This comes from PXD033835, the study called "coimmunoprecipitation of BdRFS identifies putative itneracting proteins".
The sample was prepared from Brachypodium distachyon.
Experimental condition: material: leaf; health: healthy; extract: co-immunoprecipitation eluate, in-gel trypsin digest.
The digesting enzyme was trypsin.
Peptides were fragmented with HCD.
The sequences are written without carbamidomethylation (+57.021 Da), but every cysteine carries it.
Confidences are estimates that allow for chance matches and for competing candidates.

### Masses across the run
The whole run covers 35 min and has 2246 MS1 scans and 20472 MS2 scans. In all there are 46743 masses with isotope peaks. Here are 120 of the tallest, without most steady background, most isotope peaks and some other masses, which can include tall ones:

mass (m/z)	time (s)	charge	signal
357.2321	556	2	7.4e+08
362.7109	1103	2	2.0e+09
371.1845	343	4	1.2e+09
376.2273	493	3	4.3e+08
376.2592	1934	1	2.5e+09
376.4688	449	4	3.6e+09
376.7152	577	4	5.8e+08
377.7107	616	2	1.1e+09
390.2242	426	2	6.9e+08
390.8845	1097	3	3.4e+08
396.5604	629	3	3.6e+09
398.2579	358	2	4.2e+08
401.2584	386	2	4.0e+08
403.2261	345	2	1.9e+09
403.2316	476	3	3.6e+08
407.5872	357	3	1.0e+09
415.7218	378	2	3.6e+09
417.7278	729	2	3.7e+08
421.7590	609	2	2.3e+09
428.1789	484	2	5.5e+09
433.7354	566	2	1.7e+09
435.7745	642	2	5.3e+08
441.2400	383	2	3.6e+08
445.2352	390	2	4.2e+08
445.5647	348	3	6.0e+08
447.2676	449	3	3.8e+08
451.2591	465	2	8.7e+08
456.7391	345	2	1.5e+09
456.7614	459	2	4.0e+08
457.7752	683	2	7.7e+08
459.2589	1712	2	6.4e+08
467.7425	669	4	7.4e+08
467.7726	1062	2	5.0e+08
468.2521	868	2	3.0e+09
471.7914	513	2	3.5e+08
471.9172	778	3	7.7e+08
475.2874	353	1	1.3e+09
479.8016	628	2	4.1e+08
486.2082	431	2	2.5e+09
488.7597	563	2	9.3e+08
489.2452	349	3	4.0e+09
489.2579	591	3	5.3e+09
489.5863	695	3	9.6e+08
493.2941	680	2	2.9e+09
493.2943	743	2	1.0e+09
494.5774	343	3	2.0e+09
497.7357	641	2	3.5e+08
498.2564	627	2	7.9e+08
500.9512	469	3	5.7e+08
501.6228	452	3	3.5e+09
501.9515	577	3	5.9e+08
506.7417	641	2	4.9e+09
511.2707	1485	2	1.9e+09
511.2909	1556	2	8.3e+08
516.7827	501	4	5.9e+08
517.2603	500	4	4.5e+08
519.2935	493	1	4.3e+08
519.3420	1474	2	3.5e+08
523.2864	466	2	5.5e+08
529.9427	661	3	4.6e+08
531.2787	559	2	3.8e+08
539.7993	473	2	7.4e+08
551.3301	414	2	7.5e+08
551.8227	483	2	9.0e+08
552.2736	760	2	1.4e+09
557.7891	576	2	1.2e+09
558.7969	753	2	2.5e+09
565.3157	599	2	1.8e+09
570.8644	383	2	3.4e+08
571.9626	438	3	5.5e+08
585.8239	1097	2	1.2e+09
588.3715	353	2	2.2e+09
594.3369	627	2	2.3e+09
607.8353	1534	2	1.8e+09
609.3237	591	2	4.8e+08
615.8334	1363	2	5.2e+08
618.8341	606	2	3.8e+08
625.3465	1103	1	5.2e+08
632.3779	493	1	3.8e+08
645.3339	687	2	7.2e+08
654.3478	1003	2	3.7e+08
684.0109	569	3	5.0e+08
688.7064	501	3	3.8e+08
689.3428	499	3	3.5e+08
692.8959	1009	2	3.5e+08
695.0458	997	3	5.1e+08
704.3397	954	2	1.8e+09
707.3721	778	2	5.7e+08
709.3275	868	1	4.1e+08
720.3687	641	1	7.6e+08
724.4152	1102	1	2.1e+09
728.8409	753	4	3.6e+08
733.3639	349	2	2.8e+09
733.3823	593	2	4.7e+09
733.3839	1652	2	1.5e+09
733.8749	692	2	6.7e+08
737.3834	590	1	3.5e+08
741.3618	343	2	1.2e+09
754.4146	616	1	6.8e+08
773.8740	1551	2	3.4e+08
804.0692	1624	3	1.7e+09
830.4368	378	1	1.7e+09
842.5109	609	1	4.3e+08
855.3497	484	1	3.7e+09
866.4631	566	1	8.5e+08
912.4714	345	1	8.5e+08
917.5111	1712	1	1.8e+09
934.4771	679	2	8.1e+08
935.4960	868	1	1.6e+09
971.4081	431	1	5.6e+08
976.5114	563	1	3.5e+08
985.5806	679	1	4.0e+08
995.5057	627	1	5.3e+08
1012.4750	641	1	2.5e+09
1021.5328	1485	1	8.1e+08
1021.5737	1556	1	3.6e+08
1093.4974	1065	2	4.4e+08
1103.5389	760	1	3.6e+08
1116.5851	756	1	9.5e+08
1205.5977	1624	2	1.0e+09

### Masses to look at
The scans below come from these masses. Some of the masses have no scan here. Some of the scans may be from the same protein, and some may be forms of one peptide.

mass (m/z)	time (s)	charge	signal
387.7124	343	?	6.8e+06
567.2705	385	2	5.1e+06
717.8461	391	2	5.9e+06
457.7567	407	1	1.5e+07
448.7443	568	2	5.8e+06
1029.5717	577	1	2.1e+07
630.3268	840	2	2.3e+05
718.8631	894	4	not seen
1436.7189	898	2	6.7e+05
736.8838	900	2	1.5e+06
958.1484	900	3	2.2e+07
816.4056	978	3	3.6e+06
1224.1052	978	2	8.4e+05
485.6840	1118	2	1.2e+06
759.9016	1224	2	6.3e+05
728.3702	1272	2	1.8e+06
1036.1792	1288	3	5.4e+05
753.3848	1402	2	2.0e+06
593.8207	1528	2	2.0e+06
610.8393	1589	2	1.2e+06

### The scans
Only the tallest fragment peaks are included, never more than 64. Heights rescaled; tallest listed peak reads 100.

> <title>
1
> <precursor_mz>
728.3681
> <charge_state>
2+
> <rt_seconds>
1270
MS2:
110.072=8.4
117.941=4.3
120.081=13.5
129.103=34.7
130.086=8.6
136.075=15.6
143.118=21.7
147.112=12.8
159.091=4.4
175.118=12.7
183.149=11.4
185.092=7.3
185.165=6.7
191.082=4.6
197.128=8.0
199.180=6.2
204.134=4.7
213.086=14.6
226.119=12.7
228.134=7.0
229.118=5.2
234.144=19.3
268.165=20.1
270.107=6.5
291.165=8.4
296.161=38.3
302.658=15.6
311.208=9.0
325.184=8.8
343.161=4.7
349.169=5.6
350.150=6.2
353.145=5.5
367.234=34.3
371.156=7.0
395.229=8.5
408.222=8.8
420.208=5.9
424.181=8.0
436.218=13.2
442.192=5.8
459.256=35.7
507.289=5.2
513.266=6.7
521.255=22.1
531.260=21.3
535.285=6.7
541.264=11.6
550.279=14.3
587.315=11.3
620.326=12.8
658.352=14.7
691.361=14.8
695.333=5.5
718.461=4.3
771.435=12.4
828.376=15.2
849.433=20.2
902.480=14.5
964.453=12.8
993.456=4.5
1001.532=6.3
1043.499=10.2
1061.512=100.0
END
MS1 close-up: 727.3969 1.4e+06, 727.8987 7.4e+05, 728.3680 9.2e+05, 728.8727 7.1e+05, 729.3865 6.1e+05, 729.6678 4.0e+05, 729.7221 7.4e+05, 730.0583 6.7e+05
Suggested sequence: [Gln->pyro-Glu]-QLAVPDGTAVTADSK (prob. 0.99)
Explained peaks: 147.11 -> y(1), 234.14 -> y(2), 349.17 -> y(3), 420.21 -> y(4), 521.26 -> y(5), 620.33 -> y(6), 691.36 -> y(7), 849.43 -> y(9), 964.45 -> y(10), 1061.51 -> y(11), 531.26 -> y(11)²⁺, 296.16 -> b(3), 395.23 -> b(4), 129.10 -> y(1)-H2O, 130.09 -> y(1)-NH3, 1043.50 -> y(11)-H2O, 197.13 -> a(2), 268.17 -> a(3), 367.23 -> a(4), 185.09 -> int. PD-CO, 213.09 -> int. PD, 270.11 -> int. PDG, 371.16 -> int. PDGT, 442.19 -> int. PDGTA, 541.26 -> int. PDGTAV

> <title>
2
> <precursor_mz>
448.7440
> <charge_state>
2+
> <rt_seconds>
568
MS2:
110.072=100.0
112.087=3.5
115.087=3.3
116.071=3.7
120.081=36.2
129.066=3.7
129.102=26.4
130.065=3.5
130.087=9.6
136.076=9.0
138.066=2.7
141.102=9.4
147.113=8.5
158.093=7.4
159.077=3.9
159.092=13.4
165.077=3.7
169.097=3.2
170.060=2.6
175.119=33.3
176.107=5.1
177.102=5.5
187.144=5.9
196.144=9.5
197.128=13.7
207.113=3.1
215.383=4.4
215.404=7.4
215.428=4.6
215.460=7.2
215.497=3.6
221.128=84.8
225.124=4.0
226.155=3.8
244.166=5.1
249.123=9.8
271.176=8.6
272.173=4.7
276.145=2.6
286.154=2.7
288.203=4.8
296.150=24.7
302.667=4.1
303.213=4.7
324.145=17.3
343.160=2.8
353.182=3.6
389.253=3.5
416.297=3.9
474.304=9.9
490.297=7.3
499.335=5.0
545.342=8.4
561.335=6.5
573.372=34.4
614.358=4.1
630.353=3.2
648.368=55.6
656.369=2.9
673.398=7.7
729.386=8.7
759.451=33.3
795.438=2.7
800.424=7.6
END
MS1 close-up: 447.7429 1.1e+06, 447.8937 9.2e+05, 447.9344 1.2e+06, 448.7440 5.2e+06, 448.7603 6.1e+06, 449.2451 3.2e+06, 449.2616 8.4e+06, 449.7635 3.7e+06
Suggested sequence: TFSATTLR (prob. 0.90)
Explained peaks: 175.12 -> y(1), 288.20 -> y(2), 389.25 -> y(3), 490.30 -> y(4), 561.34 -> y(5), 648.37 -> y(6), 795.44 -> y(7), 249.12 -> b(2), 158.09 -> y(1)-NH3, 271.18 -> y(2)-NH3, 630.35 -> y(6)-H2O, 221.13 -> a(2), 112.09 -> R-NH3 immonium, 120.08 -> F immonium

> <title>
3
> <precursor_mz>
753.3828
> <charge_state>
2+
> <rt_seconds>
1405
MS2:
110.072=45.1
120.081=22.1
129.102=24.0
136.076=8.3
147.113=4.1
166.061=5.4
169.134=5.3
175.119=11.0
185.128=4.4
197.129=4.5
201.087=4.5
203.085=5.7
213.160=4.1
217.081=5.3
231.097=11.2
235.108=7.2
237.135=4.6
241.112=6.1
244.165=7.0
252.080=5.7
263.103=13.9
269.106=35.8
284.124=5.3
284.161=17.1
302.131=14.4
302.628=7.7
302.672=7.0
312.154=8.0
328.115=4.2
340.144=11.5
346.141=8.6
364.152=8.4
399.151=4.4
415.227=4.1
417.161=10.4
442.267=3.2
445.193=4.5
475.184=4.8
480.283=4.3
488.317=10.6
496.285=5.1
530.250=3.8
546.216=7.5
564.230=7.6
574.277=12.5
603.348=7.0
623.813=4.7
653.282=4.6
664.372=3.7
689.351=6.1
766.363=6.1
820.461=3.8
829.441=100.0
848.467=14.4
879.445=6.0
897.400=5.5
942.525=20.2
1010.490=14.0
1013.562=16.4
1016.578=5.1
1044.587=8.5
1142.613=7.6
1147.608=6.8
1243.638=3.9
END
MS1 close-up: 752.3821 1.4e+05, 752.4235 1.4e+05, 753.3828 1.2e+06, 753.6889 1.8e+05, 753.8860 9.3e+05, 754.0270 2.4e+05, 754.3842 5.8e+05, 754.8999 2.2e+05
Suggested sequence: FDTEALPEDLVTR (prob. 0.99)
Explained peaks: 175.12 -> y(1), 488.32 -> y(4), 603.35 -> y(5), 829.44 -> y(7), 415.23 -> y(7)²⁺, 942.53 -> y(8), 1013.56 -> y(9), 1142.61 -> y(10), 1243.64 -> y(11), 263.10 -> b(2), 364.15 -> b(3), 564.23 -> b(5), 346.14 -> b(3)-H2O, 475.18 -> b(4)-H2O, 546.22 -> b(5)-H2O, 235.11 -> a(2), 417.16 -> int. DTEA, 120.08 -> F immonium

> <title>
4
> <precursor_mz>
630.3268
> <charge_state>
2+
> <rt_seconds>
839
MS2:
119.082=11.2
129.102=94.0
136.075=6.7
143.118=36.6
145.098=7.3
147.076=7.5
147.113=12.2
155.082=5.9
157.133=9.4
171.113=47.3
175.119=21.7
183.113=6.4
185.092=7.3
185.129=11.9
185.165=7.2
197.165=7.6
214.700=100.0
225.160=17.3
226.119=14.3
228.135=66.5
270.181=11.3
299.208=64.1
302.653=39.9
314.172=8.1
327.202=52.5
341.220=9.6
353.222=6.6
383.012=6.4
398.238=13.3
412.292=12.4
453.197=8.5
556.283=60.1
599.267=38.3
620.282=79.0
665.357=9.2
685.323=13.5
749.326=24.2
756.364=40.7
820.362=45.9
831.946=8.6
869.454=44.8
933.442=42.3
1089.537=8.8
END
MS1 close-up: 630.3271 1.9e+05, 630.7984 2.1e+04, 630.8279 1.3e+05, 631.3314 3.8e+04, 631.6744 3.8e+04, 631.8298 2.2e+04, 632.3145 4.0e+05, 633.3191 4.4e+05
Suggested sequence: GIGVIAEPGGSM[Oxidation]R (prob. 0.98)
Explained peaks: 175.12 -> y(1), 620.28 -> y(6), 749.33 -> y(7), 820.36 -> y(8), 933.44 -> y(9), 1089.54 -> y(11), 171.11 -> b(2), 228.14 -> b(3), 327.20 -> b(4), 556.28 -> y(6)-CH4SO, 685.32 -> y(7)-CH4SO, 756.36 -> y(8)-CH4SO, 869.45 -> y(9)-CH4SO, 143.12 -> a(2), 299.21 -> a(4), 270.18 -> int. IGV, 314.17 -> int. IAE, 341.22 -> int. GVIA

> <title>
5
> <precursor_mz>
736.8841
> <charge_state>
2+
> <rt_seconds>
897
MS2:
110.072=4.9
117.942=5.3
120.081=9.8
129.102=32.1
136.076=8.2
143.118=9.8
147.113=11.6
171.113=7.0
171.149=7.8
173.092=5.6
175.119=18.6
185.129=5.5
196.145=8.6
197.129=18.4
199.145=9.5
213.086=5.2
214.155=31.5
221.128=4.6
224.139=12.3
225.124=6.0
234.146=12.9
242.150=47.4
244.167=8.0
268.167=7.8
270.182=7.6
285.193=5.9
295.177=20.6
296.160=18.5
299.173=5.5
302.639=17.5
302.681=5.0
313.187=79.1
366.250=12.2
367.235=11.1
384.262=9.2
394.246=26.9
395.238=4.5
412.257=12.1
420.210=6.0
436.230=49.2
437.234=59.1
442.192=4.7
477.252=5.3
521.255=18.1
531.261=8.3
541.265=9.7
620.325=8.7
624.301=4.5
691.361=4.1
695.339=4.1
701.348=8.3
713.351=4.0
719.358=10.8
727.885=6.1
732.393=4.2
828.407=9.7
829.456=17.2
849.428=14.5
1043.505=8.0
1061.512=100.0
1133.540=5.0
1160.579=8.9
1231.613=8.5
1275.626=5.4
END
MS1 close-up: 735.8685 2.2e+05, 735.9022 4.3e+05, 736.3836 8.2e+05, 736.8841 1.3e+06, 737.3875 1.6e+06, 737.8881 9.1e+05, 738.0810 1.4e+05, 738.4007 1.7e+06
Relative to scan 1, this peptide measures about 17.03 Da heavier. Recurring here: that scan's y(2), y(4), y(5), y(6), y(7), y(9), y(11) and y(11)²⁺. Shifted by that mass: that scan's b(3) to 313.19, b(4) to 412.26.
Suggested sequence: QLAVPDGTAVTADSK (prob. 0.99)
Explained peaks: 147.11 -> y(1), 234.15 -> y(2), 420.21 -> y(4), 521.26 -> y(5), 620.33 -> y(6), 691.36 -> y(7), 849.43 -> y(9), 1061.51 -> y(11), 531.26 -> y(11)²⁺, 1160.58 -> y(12), 1231.61 -> y(13), 242.15 -> b(2), 313.19 -> b(3), 412.26 -> b(4), 129.10 -> y(1)-H2O, 1043.51 -> y(11)-H2O, 224.14 -> b(2)-H2O, 225.12 -> b(2)-NH3, 295.18 -> b(3)-H2O, 296.16 -> b(3)-NH3, 394.25 -> b(4)-H2O, 214.16 -> a(2), 285.19 -> a(3), 384.26 -> a(4), 727.89 -> p-H2O²⁺, 143.12 -> int. AV-CO, 171.11 -> int. AV, 173.09 -> int. TA, 185.13 -> int. LA, 197.13 -> int. VP, 213.09 -> int. PD, 268.17 -> int. AVP, 442.19 -> int. PDGTA, 541.27 -> int. PDGTAV

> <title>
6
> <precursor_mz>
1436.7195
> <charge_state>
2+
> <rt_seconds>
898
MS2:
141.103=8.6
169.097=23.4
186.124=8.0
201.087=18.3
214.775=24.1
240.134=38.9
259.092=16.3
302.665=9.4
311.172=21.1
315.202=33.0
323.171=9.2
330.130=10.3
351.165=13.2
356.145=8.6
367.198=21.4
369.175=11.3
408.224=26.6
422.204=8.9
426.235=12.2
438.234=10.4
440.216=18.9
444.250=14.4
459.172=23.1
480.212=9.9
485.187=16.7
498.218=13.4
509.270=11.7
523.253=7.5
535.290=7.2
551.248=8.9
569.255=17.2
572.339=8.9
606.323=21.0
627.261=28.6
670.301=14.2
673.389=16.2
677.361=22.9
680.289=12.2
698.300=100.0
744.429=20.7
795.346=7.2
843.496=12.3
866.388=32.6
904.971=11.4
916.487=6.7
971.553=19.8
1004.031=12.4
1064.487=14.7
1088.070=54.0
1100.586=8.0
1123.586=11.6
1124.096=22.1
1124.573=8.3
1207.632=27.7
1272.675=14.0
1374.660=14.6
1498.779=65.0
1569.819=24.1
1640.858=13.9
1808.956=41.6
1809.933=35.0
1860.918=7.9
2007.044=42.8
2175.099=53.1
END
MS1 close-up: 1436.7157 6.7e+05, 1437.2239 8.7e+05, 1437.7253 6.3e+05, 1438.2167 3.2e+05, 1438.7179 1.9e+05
Suggested sequence: AEEEPAAPAPTPAAAPETAEGAVATKEPAK (prob. 0.99)
Explained peaks: 315.20 -> y(3), 444.25 -> y(4), 572.34 -> y(5), 673.39 -> y(6), 744.43 -> y(7), 843.50 -> y(8), 971.55 -> y(10), 1100.59 -> y(11), 1272.68 -> y(13), 1498.78 -> y(15), 1569.82 -> y(16), 1640.86 -> y(17), 1808.96 -> y(19), 904.97 -> y(19)²⁺, 2007.04 -> y(21), 1004.03 -> y(21)²⁺, 2175.10 -> y(23), 1088.07 -> y(23)²⁺, 1123.59 -> y(24)²⁺, 1207.63 -> y(26)²⁺, 201.09 -> b(2), 330.13 -> b(3), 459.17 -> b(4), 627.26 -> b(6), 698.30 -> b(7), 795.35 -> b(8), 866.39 -> b(9), 1064.49 -> b(11), 1374.66 -> b(15), 426.24 -> y(4)-H2O, 680.29 -> b(7)-H2O, 670.30 -> a(7), 141.10 -> int. PA-CO, 169.10 -> int. PA, 240.13 -> int. PAA, 259.09 -> int. EE, 311.17 -> int. AAPA, 356.15 -> int. EEP, 367.20 -> int. PAPT, 369.18 -> int. EPAA, 408.22 -> int. PAAPA, 438.23 -> int. PTPAA, 485.19 -> int. EEEP, 509.27 -> int. PTPAAA, 535.29 -> int. PAPTPA, 1124.10 -> y(24)²⁺ isotope

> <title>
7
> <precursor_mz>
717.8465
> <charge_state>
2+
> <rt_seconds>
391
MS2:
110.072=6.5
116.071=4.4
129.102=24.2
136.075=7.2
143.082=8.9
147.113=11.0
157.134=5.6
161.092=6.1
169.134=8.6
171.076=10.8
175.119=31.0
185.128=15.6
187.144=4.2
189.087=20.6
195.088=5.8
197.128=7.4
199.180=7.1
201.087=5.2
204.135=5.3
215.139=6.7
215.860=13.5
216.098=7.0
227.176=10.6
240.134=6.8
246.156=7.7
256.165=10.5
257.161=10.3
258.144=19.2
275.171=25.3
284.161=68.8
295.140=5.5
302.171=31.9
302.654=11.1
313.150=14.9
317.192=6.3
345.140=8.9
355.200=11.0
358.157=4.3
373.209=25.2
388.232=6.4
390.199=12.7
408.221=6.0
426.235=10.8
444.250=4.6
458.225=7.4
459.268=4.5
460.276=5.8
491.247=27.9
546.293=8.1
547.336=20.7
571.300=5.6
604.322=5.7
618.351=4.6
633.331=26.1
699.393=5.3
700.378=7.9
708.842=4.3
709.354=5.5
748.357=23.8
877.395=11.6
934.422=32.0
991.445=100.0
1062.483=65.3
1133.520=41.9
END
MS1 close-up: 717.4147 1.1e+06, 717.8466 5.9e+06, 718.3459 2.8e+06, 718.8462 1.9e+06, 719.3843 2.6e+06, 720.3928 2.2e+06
Suggested sequence: STIAAGGEDSSAAAAR (prob. 0.99)
Explained peaks: 175.12 -> y(1), 246.16 -> y(2), 317.19 -> y(3), 388.23 -> y(4), 459.27 -> y(5), 546.29 -> y(6), 633.33 -> y(7), 748.36 -> y(8), 877.40 -> y(9), 934.42 -> y(10), 991.45 -> y(11), 1062.48 -> y(12), 1133.52 -> y(13), 189.09 -> b(2), 302.17 -> b(3), 373.21 -> b(4), 444.25 -> b(5), 171.08 -> b(2)-H2O, 284.16 -> b(3)-H2O, 355.20 -> b(4)-H2O, 426.24 -> b(5)-H2O, 161.09 -> a(2), 708.84 -> p-H2O²⁺, 143.08 -> int. AA, 157.13 -> int. IA-CO, 185.13 -> int. IA, 187.14 -> int. TI-CO, 197.13 -> int. TI-H2O, 215.14 -> int. TI, 256.17 -> int. IAA

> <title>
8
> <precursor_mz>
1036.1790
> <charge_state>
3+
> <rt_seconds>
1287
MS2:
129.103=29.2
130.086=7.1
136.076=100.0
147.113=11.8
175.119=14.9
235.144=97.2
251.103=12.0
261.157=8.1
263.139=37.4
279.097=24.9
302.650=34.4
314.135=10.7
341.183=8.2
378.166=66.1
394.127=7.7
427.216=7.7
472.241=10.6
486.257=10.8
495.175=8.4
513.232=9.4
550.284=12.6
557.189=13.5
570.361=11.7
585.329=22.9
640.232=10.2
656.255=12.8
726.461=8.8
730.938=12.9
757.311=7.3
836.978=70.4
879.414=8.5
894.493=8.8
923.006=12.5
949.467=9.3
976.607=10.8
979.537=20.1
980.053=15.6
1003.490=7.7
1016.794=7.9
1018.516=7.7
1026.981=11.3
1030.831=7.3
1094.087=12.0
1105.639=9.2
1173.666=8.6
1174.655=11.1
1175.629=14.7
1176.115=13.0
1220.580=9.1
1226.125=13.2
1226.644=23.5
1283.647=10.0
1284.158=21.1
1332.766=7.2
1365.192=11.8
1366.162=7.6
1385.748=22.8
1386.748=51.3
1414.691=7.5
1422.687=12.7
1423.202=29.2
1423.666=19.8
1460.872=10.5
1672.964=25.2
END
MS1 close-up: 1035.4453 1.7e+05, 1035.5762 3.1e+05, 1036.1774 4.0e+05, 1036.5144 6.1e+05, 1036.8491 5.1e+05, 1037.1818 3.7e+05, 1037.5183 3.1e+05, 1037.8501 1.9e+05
Suggested sequence: VYDYDTYNDLGDPDKNIEHLRPVLGGK (prob. 0.99)
Explained peaks: 147.11 -> y(1), 261.16 -> y(3), 570.36 -> y(6), 726.46 -> y(7), 976.61 -> y(9), 1105.64 -> y(10), 1332.77 -> y(12), 1460.87 -> y(13), 730.94 -> y(13)²⁺, 1672.96 -> y(15), 836.98 -> y(15)²⁺, 894.49 -> y(16)²⁺, 923.01 -> y(17)²⁺, 979.54 -> y(18)²⁺, 1094.09 -> y(20)²⁺, 1175.63 -> y(21)²⁺, 1226.13 -> y(22)²⁺, 1283.65 -> y(23)²⁺, 1365.19 -> y(24)²⁺, 1422.69 -> y(25)²⁺, 263.14 -> b(2), 378.17 -> b(3), 656.26 -> b(5), 757.31 -> b(6), 1423.67 -> b(24)²⁺, 129.10 -> y(1)-H2O, 130.09 -> y(1)-NH3, 1414.69 -> b(24)-H2O²⁺, 235.14 -> a(2), 251.10 -> int. YD-CO, 279.10 -> int. YD, 341.18 -> int. PDK, 394.13 -> int. DYD, 495.18 -> int. DYDT, 557.19 -> int. YDYD, 136.08 -> Y immonium, 1284.16 -> y(23)²⁺ isotope
Looks chimeric with: VSGVEIVPDPIQSGKPATFK, charge 2, m/z 1035.07; its peaks: 472.24 -> b(5), 585.33 -> b(6), 1173.67 -> y(11), 1385.75 -> y(13)

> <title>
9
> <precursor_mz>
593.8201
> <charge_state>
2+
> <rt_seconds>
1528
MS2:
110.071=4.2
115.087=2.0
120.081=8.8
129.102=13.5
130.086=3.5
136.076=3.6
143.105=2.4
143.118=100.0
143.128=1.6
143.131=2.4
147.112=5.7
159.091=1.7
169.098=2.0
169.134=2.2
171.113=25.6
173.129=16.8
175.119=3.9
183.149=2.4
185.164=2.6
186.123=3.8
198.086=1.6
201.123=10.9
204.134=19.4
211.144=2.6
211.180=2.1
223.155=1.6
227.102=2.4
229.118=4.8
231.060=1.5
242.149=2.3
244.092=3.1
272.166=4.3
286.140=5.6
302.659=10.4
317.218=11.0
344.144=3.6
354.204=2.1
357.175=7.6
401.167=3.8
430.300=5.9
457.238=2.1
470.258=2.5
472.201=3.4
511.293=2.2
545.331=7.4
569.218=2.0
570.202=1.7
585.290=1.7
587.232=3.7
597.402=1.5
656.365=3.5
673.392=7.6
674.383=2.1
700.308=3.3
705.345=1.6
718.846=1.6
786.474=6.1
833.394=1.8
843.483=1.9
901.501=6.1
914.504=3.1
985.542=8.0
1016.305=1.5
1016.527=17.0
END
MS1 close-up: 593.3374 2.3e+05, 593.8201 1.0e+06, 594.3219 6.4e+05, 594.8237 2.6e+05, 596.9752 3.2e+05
Suggested sequence: GIDDLQDLLGK (prob. 0.99)
Explained peaks: 147.11 -> y(1), 204.13 -> y(2), 317.22 -> y(3), 430.30 -> y(4), 545.33 -> y(5), 673.39 -> y(6), 786.47 -> y(7), 901.50 -> y(8), 1016.53 -> y(9), 171.11 -> b(2), 286.14 -> b(3), 401.17 -> b(4), 129.10 -> y(1)-H2O, 130.09 -> y(1)-NH3, 186.12 -> y(2)-H2O, 656.37 -> y(6)-NH3, 143.12 -> a(2), 201.12 -> int. ID-CO, 229.12 -> int. ID, 231.06 -> int. DD, 242.15 -> int. LQ, 244.09 -> int. QD, 344.14 -> int. IDD, 357.18 -> int. DLQ, 470.26 -> int. LQDL, 472.20 -> int. DDLQ

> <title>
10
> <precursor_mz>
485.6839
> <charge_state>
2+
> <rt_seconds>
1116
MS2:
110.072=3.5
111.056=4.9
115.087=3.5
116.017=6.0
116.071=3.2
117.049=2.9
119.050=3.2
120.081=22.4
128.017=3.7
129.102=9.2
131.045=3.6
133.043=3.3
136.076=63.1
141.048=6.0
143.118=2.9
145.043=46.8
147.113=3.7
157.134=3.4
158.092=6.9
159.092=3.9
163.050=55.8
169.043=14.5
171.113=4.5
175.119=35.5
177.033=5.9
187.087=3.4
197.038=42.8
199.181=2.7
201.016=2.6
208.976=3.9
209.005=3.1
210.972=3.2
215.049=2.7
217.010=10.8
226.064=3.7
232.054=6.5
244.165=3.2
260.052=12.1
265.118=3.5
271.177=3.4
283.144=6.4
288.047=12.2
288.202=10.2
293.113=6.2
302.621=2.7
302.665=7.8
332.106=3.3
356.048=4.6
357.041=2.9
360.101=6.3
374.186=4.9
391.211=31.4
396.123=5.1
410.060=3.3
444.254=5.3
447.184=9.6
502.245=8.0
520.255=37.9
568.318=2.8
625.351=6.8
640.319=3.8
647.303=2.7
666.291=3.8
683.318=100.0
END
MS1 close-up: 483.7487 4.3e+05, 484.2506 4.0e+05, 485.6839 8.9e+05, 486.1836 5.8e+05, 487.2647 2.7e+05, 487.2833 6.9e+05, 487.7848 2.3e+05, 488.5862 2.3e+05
Suggested sequence: no reliable match

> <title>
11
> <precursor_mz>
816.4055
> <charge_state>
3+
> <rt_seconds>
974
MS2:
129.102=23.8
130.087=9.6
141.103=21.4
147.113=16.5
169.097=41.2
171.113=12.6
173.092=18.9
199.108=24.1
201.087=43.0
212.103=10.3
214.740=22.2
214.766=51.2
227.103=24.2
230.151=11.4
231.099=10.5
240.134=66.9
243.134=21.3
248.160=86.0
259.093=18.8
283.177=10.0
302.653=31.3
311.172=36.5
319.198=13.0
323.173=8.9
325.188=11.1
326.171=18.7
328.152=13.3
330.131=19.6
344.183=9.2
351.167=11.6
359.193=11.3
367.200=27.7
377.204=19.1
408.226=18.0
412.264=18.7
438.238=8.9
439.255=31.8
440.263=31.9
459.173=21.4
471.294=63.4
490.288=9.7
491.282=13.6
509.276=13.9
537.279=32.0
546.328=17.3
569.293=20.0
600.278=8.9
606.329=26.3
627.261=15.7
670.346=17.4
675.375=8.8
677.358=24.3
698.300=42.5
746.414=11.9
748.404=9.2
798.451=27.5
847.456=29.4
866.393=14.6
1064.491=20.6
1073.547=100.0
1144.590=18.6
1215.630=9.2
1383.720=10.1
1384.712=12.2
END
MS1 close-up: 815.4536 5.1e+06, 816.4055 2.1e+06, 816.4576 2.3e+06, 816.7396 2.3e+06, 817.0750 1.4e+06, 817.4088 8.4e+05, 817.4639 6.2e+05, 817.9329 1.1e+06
Relative to scan 6, this peptide measures about 425.23 Da lighter. The peaks in common include that scan's b(2), b(3), b(4), b(6), b(7), b(9) and b(11). Shifted by that mass: that scan's y(5) to 147.11 (y(1) here), y(6) to 248.16 (y(2) here), y(7) to 319.20 (y(3) here), y(10) to 546.33 (y(6) here), y(13) to 847.46 (y(9) here).
Suggested sequence: AEEEPAAPAPTPAAAPETAEGAVATK (prob. 0.99)
Explained peaks: 147.11 -> y(1), 248.16 -> y(2), 319.20 -> y(3), 546.33 -> y(6), 675.38 -> y(7), 746.41 -> y(8), 847.46 -> y(9), 1073.55 -> y(11), 537.28 -> y(11)²⁺, 1144.59 -> y(12), 1215.63 -> y(13), 1383.72 -> y(15), 201.09 -> b(2), 330.13 -> b(3), 459.17 -> b(4), 627.26 -> b(6), 698.30 -> b(7), 866.39 -> b(9), 1064.49 -> b(11), 129.10 -> y(1)-H2O, 130.09 -> y(1)-NH3, 230.15 -> y(2)-H2O, 471.29 -> y(5)-H2O, 173.09 -> a(2), 141.10 -> int. PA-CO, 169.10 -> int. PA, 171.11 -> int. AV, 199.11 -> int. PT, 227.10 -> int. EP, 231.10 -> int. ET, 240.13 -> int. PAA, 259.09 -> int. EE, 311.17 -> int. AAPA, 328.15 -> int. PET, 367.20 -> int. PAPT, 408.23 -> int. PAAPA, 438.24 -> int. PTPAA, 509.28 -> int. PTPAAA, 1384.71 -> y(15) isotope

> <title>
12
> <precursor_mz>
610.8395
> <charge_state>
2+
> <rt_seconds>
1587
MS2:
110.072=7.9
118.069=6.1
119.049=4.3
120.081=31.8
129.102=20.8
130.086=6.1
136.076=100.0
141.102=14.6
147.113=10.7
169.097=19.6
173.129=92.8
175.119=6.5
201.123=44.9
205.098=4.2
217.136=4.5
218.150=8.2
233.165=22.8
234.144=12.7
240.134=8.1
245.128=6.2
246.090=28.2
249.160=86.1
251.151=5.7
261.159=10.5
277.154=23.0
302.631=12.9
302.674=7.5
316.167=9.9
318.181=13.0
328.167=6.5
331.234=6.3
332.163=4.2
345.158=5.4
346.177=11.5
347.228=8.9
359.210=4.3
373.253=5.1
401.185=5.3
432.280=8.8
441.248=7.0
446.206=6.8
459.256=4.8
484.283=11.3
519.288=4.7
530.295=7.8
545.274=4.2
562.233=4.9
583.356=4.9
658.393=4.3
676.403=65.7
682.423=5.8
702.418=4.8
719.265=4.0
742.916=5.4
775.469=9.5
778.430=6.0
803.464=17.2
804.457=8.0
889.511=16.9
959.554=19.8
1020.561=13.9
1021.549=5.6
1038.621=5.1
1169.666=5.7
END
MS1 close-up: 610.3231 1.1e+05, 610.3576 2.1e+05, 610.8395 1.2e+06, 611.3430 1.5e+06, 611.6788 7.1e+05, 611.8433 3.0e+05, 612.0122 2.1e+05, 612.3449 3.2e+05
Suggested sequence: SLMNVPFTLAK (prob. 0.99)
Explained peaks: 147.11 -> y(1), 218.15 -> y(2), 331.23 -> y(3), 432.28 -> y(4), 676.40 -> y(6), 775.47 -> y(7), 889.51 -> y(8), 1020.56 -> y(9), 201.12 -> b(2), 332.16 -> b(3), 446.21 -> b(4), 545.27 -> b(5), 129.10 -> y(1)-H2O, 130.09 -> y(1)-NH3, 658.39 -> y(6)-H2O, 173.13 -> a(2), 328.17 -> int. PFT-H2O, 345.16 -> int. MNV, 346.18 -> int. PFT, 459.26 -> int. PFTL, 530.30 -> int. PFTLA, 120.08 -> F immonium

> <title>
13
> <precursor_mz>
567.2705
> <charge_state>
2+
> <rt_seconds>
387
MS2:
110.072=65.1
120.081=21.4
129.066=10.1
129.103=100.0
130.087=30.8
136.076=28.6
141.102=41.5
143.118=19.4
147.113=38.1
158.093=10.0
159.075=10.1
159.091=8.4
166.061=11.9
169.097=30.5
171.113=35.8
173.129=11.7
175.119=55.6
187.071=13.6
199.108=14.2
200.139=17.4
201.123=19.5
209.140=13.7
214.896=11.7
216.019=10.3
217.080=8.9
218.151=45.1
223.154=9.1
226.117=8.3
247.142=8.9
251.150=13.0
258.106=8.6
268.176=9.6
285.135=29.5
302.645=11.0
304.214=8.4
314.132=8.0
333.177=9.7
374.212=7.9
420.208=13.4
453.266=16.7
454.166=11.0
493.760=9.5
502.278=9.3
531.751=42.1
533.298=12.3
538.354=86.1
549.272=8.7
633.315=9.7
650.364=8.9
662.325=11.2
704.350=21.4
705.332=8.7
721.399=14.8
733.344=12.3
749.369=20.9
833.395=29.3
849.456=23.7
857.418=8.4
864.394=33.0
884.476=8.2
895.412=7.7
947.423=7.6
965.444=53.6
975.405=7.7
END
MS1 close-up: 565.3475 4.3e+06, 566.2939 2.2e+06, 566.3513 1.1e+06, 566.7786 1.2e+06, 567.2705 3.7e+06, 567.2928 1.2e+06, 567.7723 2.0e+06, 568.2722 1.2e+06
Suggested sequence: APTDSELSDAK (prob. 0.99)
Explained peaks: 147.11 -> y(1), 218.15 -> y(2), 333.18 -> y(3), 420.21 -> y(4), 533.30 -> y(5), 749.37 -> y(7), 864.39 -> y(8), 965.44 -> y(9), 531.75 -> y(10)²⁺, 169.10 -> b(2), 129.10 -> y(1)-H2O, 130.09 -> y(1)-NH3, 200.14 -> y(2)-H2O, 201.12 -> y(2)-NH3, 947.42 -> y(9)-H2O, 141.10 -> a(2), 314.13 -> int. PTD

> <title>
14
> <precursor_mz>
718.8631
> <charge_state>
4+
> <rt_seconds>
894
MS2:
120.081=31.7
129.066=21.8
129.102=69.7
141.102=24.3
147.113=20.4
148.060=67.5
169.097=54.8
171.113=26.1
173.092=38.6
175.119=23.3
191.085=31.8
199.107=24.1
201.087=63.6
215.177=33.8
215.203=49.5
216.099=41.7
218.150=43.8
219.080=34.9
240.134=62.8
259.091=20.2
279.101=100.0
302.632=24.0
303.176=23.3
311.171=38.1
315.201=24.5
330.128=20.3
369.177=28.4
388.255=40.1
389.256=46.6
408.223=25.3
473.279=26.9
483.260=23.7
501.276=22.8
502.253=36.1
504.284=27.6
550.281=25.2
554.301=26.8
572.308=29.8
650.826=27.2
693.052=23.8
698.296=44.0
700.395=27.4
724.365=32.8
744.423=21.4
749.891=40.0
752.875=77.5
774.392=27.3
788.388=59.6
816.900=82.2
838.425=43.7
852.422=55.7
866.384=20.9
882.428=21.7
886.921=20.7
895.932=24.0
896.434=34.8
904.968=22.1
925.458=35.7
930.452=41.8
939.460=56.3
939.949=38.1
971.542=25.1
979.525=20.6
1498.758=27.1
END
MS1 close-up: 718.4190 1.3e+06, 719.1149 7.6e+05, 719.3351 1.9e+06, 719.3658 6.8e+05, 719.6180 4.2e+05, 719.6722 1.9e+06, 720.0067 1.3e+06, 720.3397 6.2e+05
Same neutral mass as scan 6, at another charge and at about the same time. The peaks in common include scan 6's b(3), b(7), b(9), y(3), y(7), y(10), y(15) and y(19)²⁺.
Suggested sequence: AEEEPAAPAPTPAAAPETAEGAVATKEPAK (prob. 0.90)
Explained peaks: 147.11 -> y(1), 218.15 -> y(2), 315.20 -> y(3), 744.42 -> y(7), 971.54 -> y(10), 1498.76 -> y(15), 749.89 -> y(15)²⁺, 904.97 -> y(19)²⁺, 201.09 -> b(2), 330.13 -> b(3), 698.30 -> b(7), 866.38 -> b(9), 129.10 -> y(1)-H2O, 173.09 -> a(2)

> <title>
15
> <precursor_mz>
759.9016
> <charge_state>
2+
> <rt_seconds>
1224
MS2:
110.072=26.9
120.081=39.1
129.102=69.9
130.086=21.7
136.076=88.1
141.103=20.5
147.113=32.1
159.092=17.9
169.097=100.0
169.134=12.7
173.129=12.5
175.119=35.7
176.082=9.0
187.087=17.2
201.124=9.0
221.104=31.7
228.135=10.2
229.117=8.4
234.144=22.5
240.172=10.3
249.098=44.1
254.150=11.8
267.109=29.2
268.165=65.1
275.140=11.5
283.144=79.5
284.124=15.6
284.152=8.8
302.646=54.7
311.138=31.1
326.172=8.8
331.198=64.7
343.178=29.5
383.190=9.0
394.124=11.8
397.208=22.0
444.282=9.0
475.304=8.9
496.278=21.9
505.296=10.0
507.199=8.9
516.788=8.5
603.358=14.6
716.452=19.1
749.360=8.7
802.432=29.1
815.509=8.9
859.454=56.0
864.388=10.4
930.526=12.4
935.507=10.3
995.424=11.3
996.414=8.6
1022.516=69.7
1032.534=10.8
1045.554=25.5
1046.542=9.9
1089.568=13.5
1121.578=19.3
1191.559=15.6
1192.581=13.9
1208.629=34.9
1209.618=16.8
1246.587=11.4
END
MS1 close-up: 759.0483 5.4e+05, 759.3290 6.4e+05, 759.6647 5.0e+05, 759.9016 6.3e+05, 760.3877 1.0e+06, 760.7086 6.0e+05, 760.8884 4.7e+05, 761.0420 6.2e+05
Suggested sequence: LDPAVYGPAESALSK as its M+1 isotope (prob. 0.99)
Explained peaks: 147.11 -> y(1), 234.14 -> y(2), 505.30 -> y(5), 802.43 -> y(8), 859.45 -> y(9), 1022.52 -> y(10), 1121.58 -> y(11), 229.12 -> b(2), 326.17 -> b(3), 397.21 -> b(4), 496.28 -> b(5), 129.10 -> y(1)-H2O, 130.09 -> y(1)-NH3, 201.12 -> a(2), 268.17 -> int. PAV, 284.12 -> int. DPA, 383.19 -> int. DPAV, 136.08 -> Y immonium

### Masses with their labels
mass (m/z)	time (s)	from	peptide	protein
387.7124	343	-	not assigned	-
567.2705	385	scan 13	APTDSELSDAK	MGS-like domain-containing protein (A0A2K2CXY7)
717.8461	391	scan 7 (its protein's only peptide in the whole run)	STIAAGGEDSSAAAAR	RNA-binding protein 8A (I1HFH3) (rests on one peptide)
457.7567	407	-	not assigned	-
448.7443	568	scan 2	TFSATTLR	Lipoxygenase (I1HYA9)
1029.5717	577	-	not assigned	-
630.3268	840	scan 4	GIGVIAEPGGSM[Oxidation]R	MGS-like domain-containing protein (A0A2K2CXY7)
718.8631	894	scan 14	AEEEPAAPAPTPAAAPETAEGAVATKEPAK	Uncharacterized protein (I1GUX0)
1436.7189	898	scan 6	AEEEPAAPAPTPAAAPETAEGAVATKEPAK	Uncharacterized protein (I1GUX0)
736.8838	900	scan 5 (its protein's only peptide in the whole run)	QLAVPDGTAVTADSK	Carrier domain-containing protein (A0A0Q3IJU7) (rests on one peptide)
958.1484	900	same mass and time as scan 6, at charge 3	AEEEPAAPAPTPAAAPETAEGAVATKEPAK	Uncharacterized protein (I1GUX0)
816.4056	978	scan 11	AEEEPAAPAPTPAAAPETAEGAVATK	Uncharacterized protein (I1GUX0)
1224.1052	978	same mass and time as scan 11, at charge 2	AEEEPAAPAPTPAAAPETAEGAVATK	Uncharacterized protein (I1GUX0)
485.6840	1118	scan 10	not assigned	-
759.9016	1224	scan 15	LDPAVYGPAESALSK as its M+1 isotope	Lipoxygenase (I1HYA9)
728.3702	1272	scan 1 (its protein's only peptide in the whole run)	[Gln->pyro-Glu]-QLAVPDGTAVTADSK	Carrier domain-containing protein (A0A0Q3IJU7) (rests on one peptide)
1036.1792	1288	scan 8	VYDYDTYNDLGDPDKNIEHLRPVLGGK	Lipoxygenase (I1HYA9)
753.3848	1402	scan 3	FDTEALPEDLVTR	Lipoxygenase (I1HYA9)
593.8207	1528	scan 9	GIDDLQDLLGK	Lipoxygenase (I1HYA9)
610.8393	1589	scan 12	SLMNVPFTLAK	Phosphoserine aminotransferase (I1H9J2)

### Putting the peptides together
- Scans 2, 3, 8, 9 and 15: 5 peptides of Lipoxygenase (LOC100832776, I1HYA9). These scans cover residues 89-99, 237-263, 306-313, 426-440 and 635-647 of its 897 residues.
- Scans 4 and 13: 2 peptides of MGS-like domain-containing protein (LOC100832978, A0A2K2CXY7). These scans cover residues 515-525 and 598-610 of its 635 residues.
- Scans 6, 11 and 14: 2 peptides of Uncharacterized protein (LOC100824270, I1GUX0). These scans cover residues 48-77 of its 145 residues.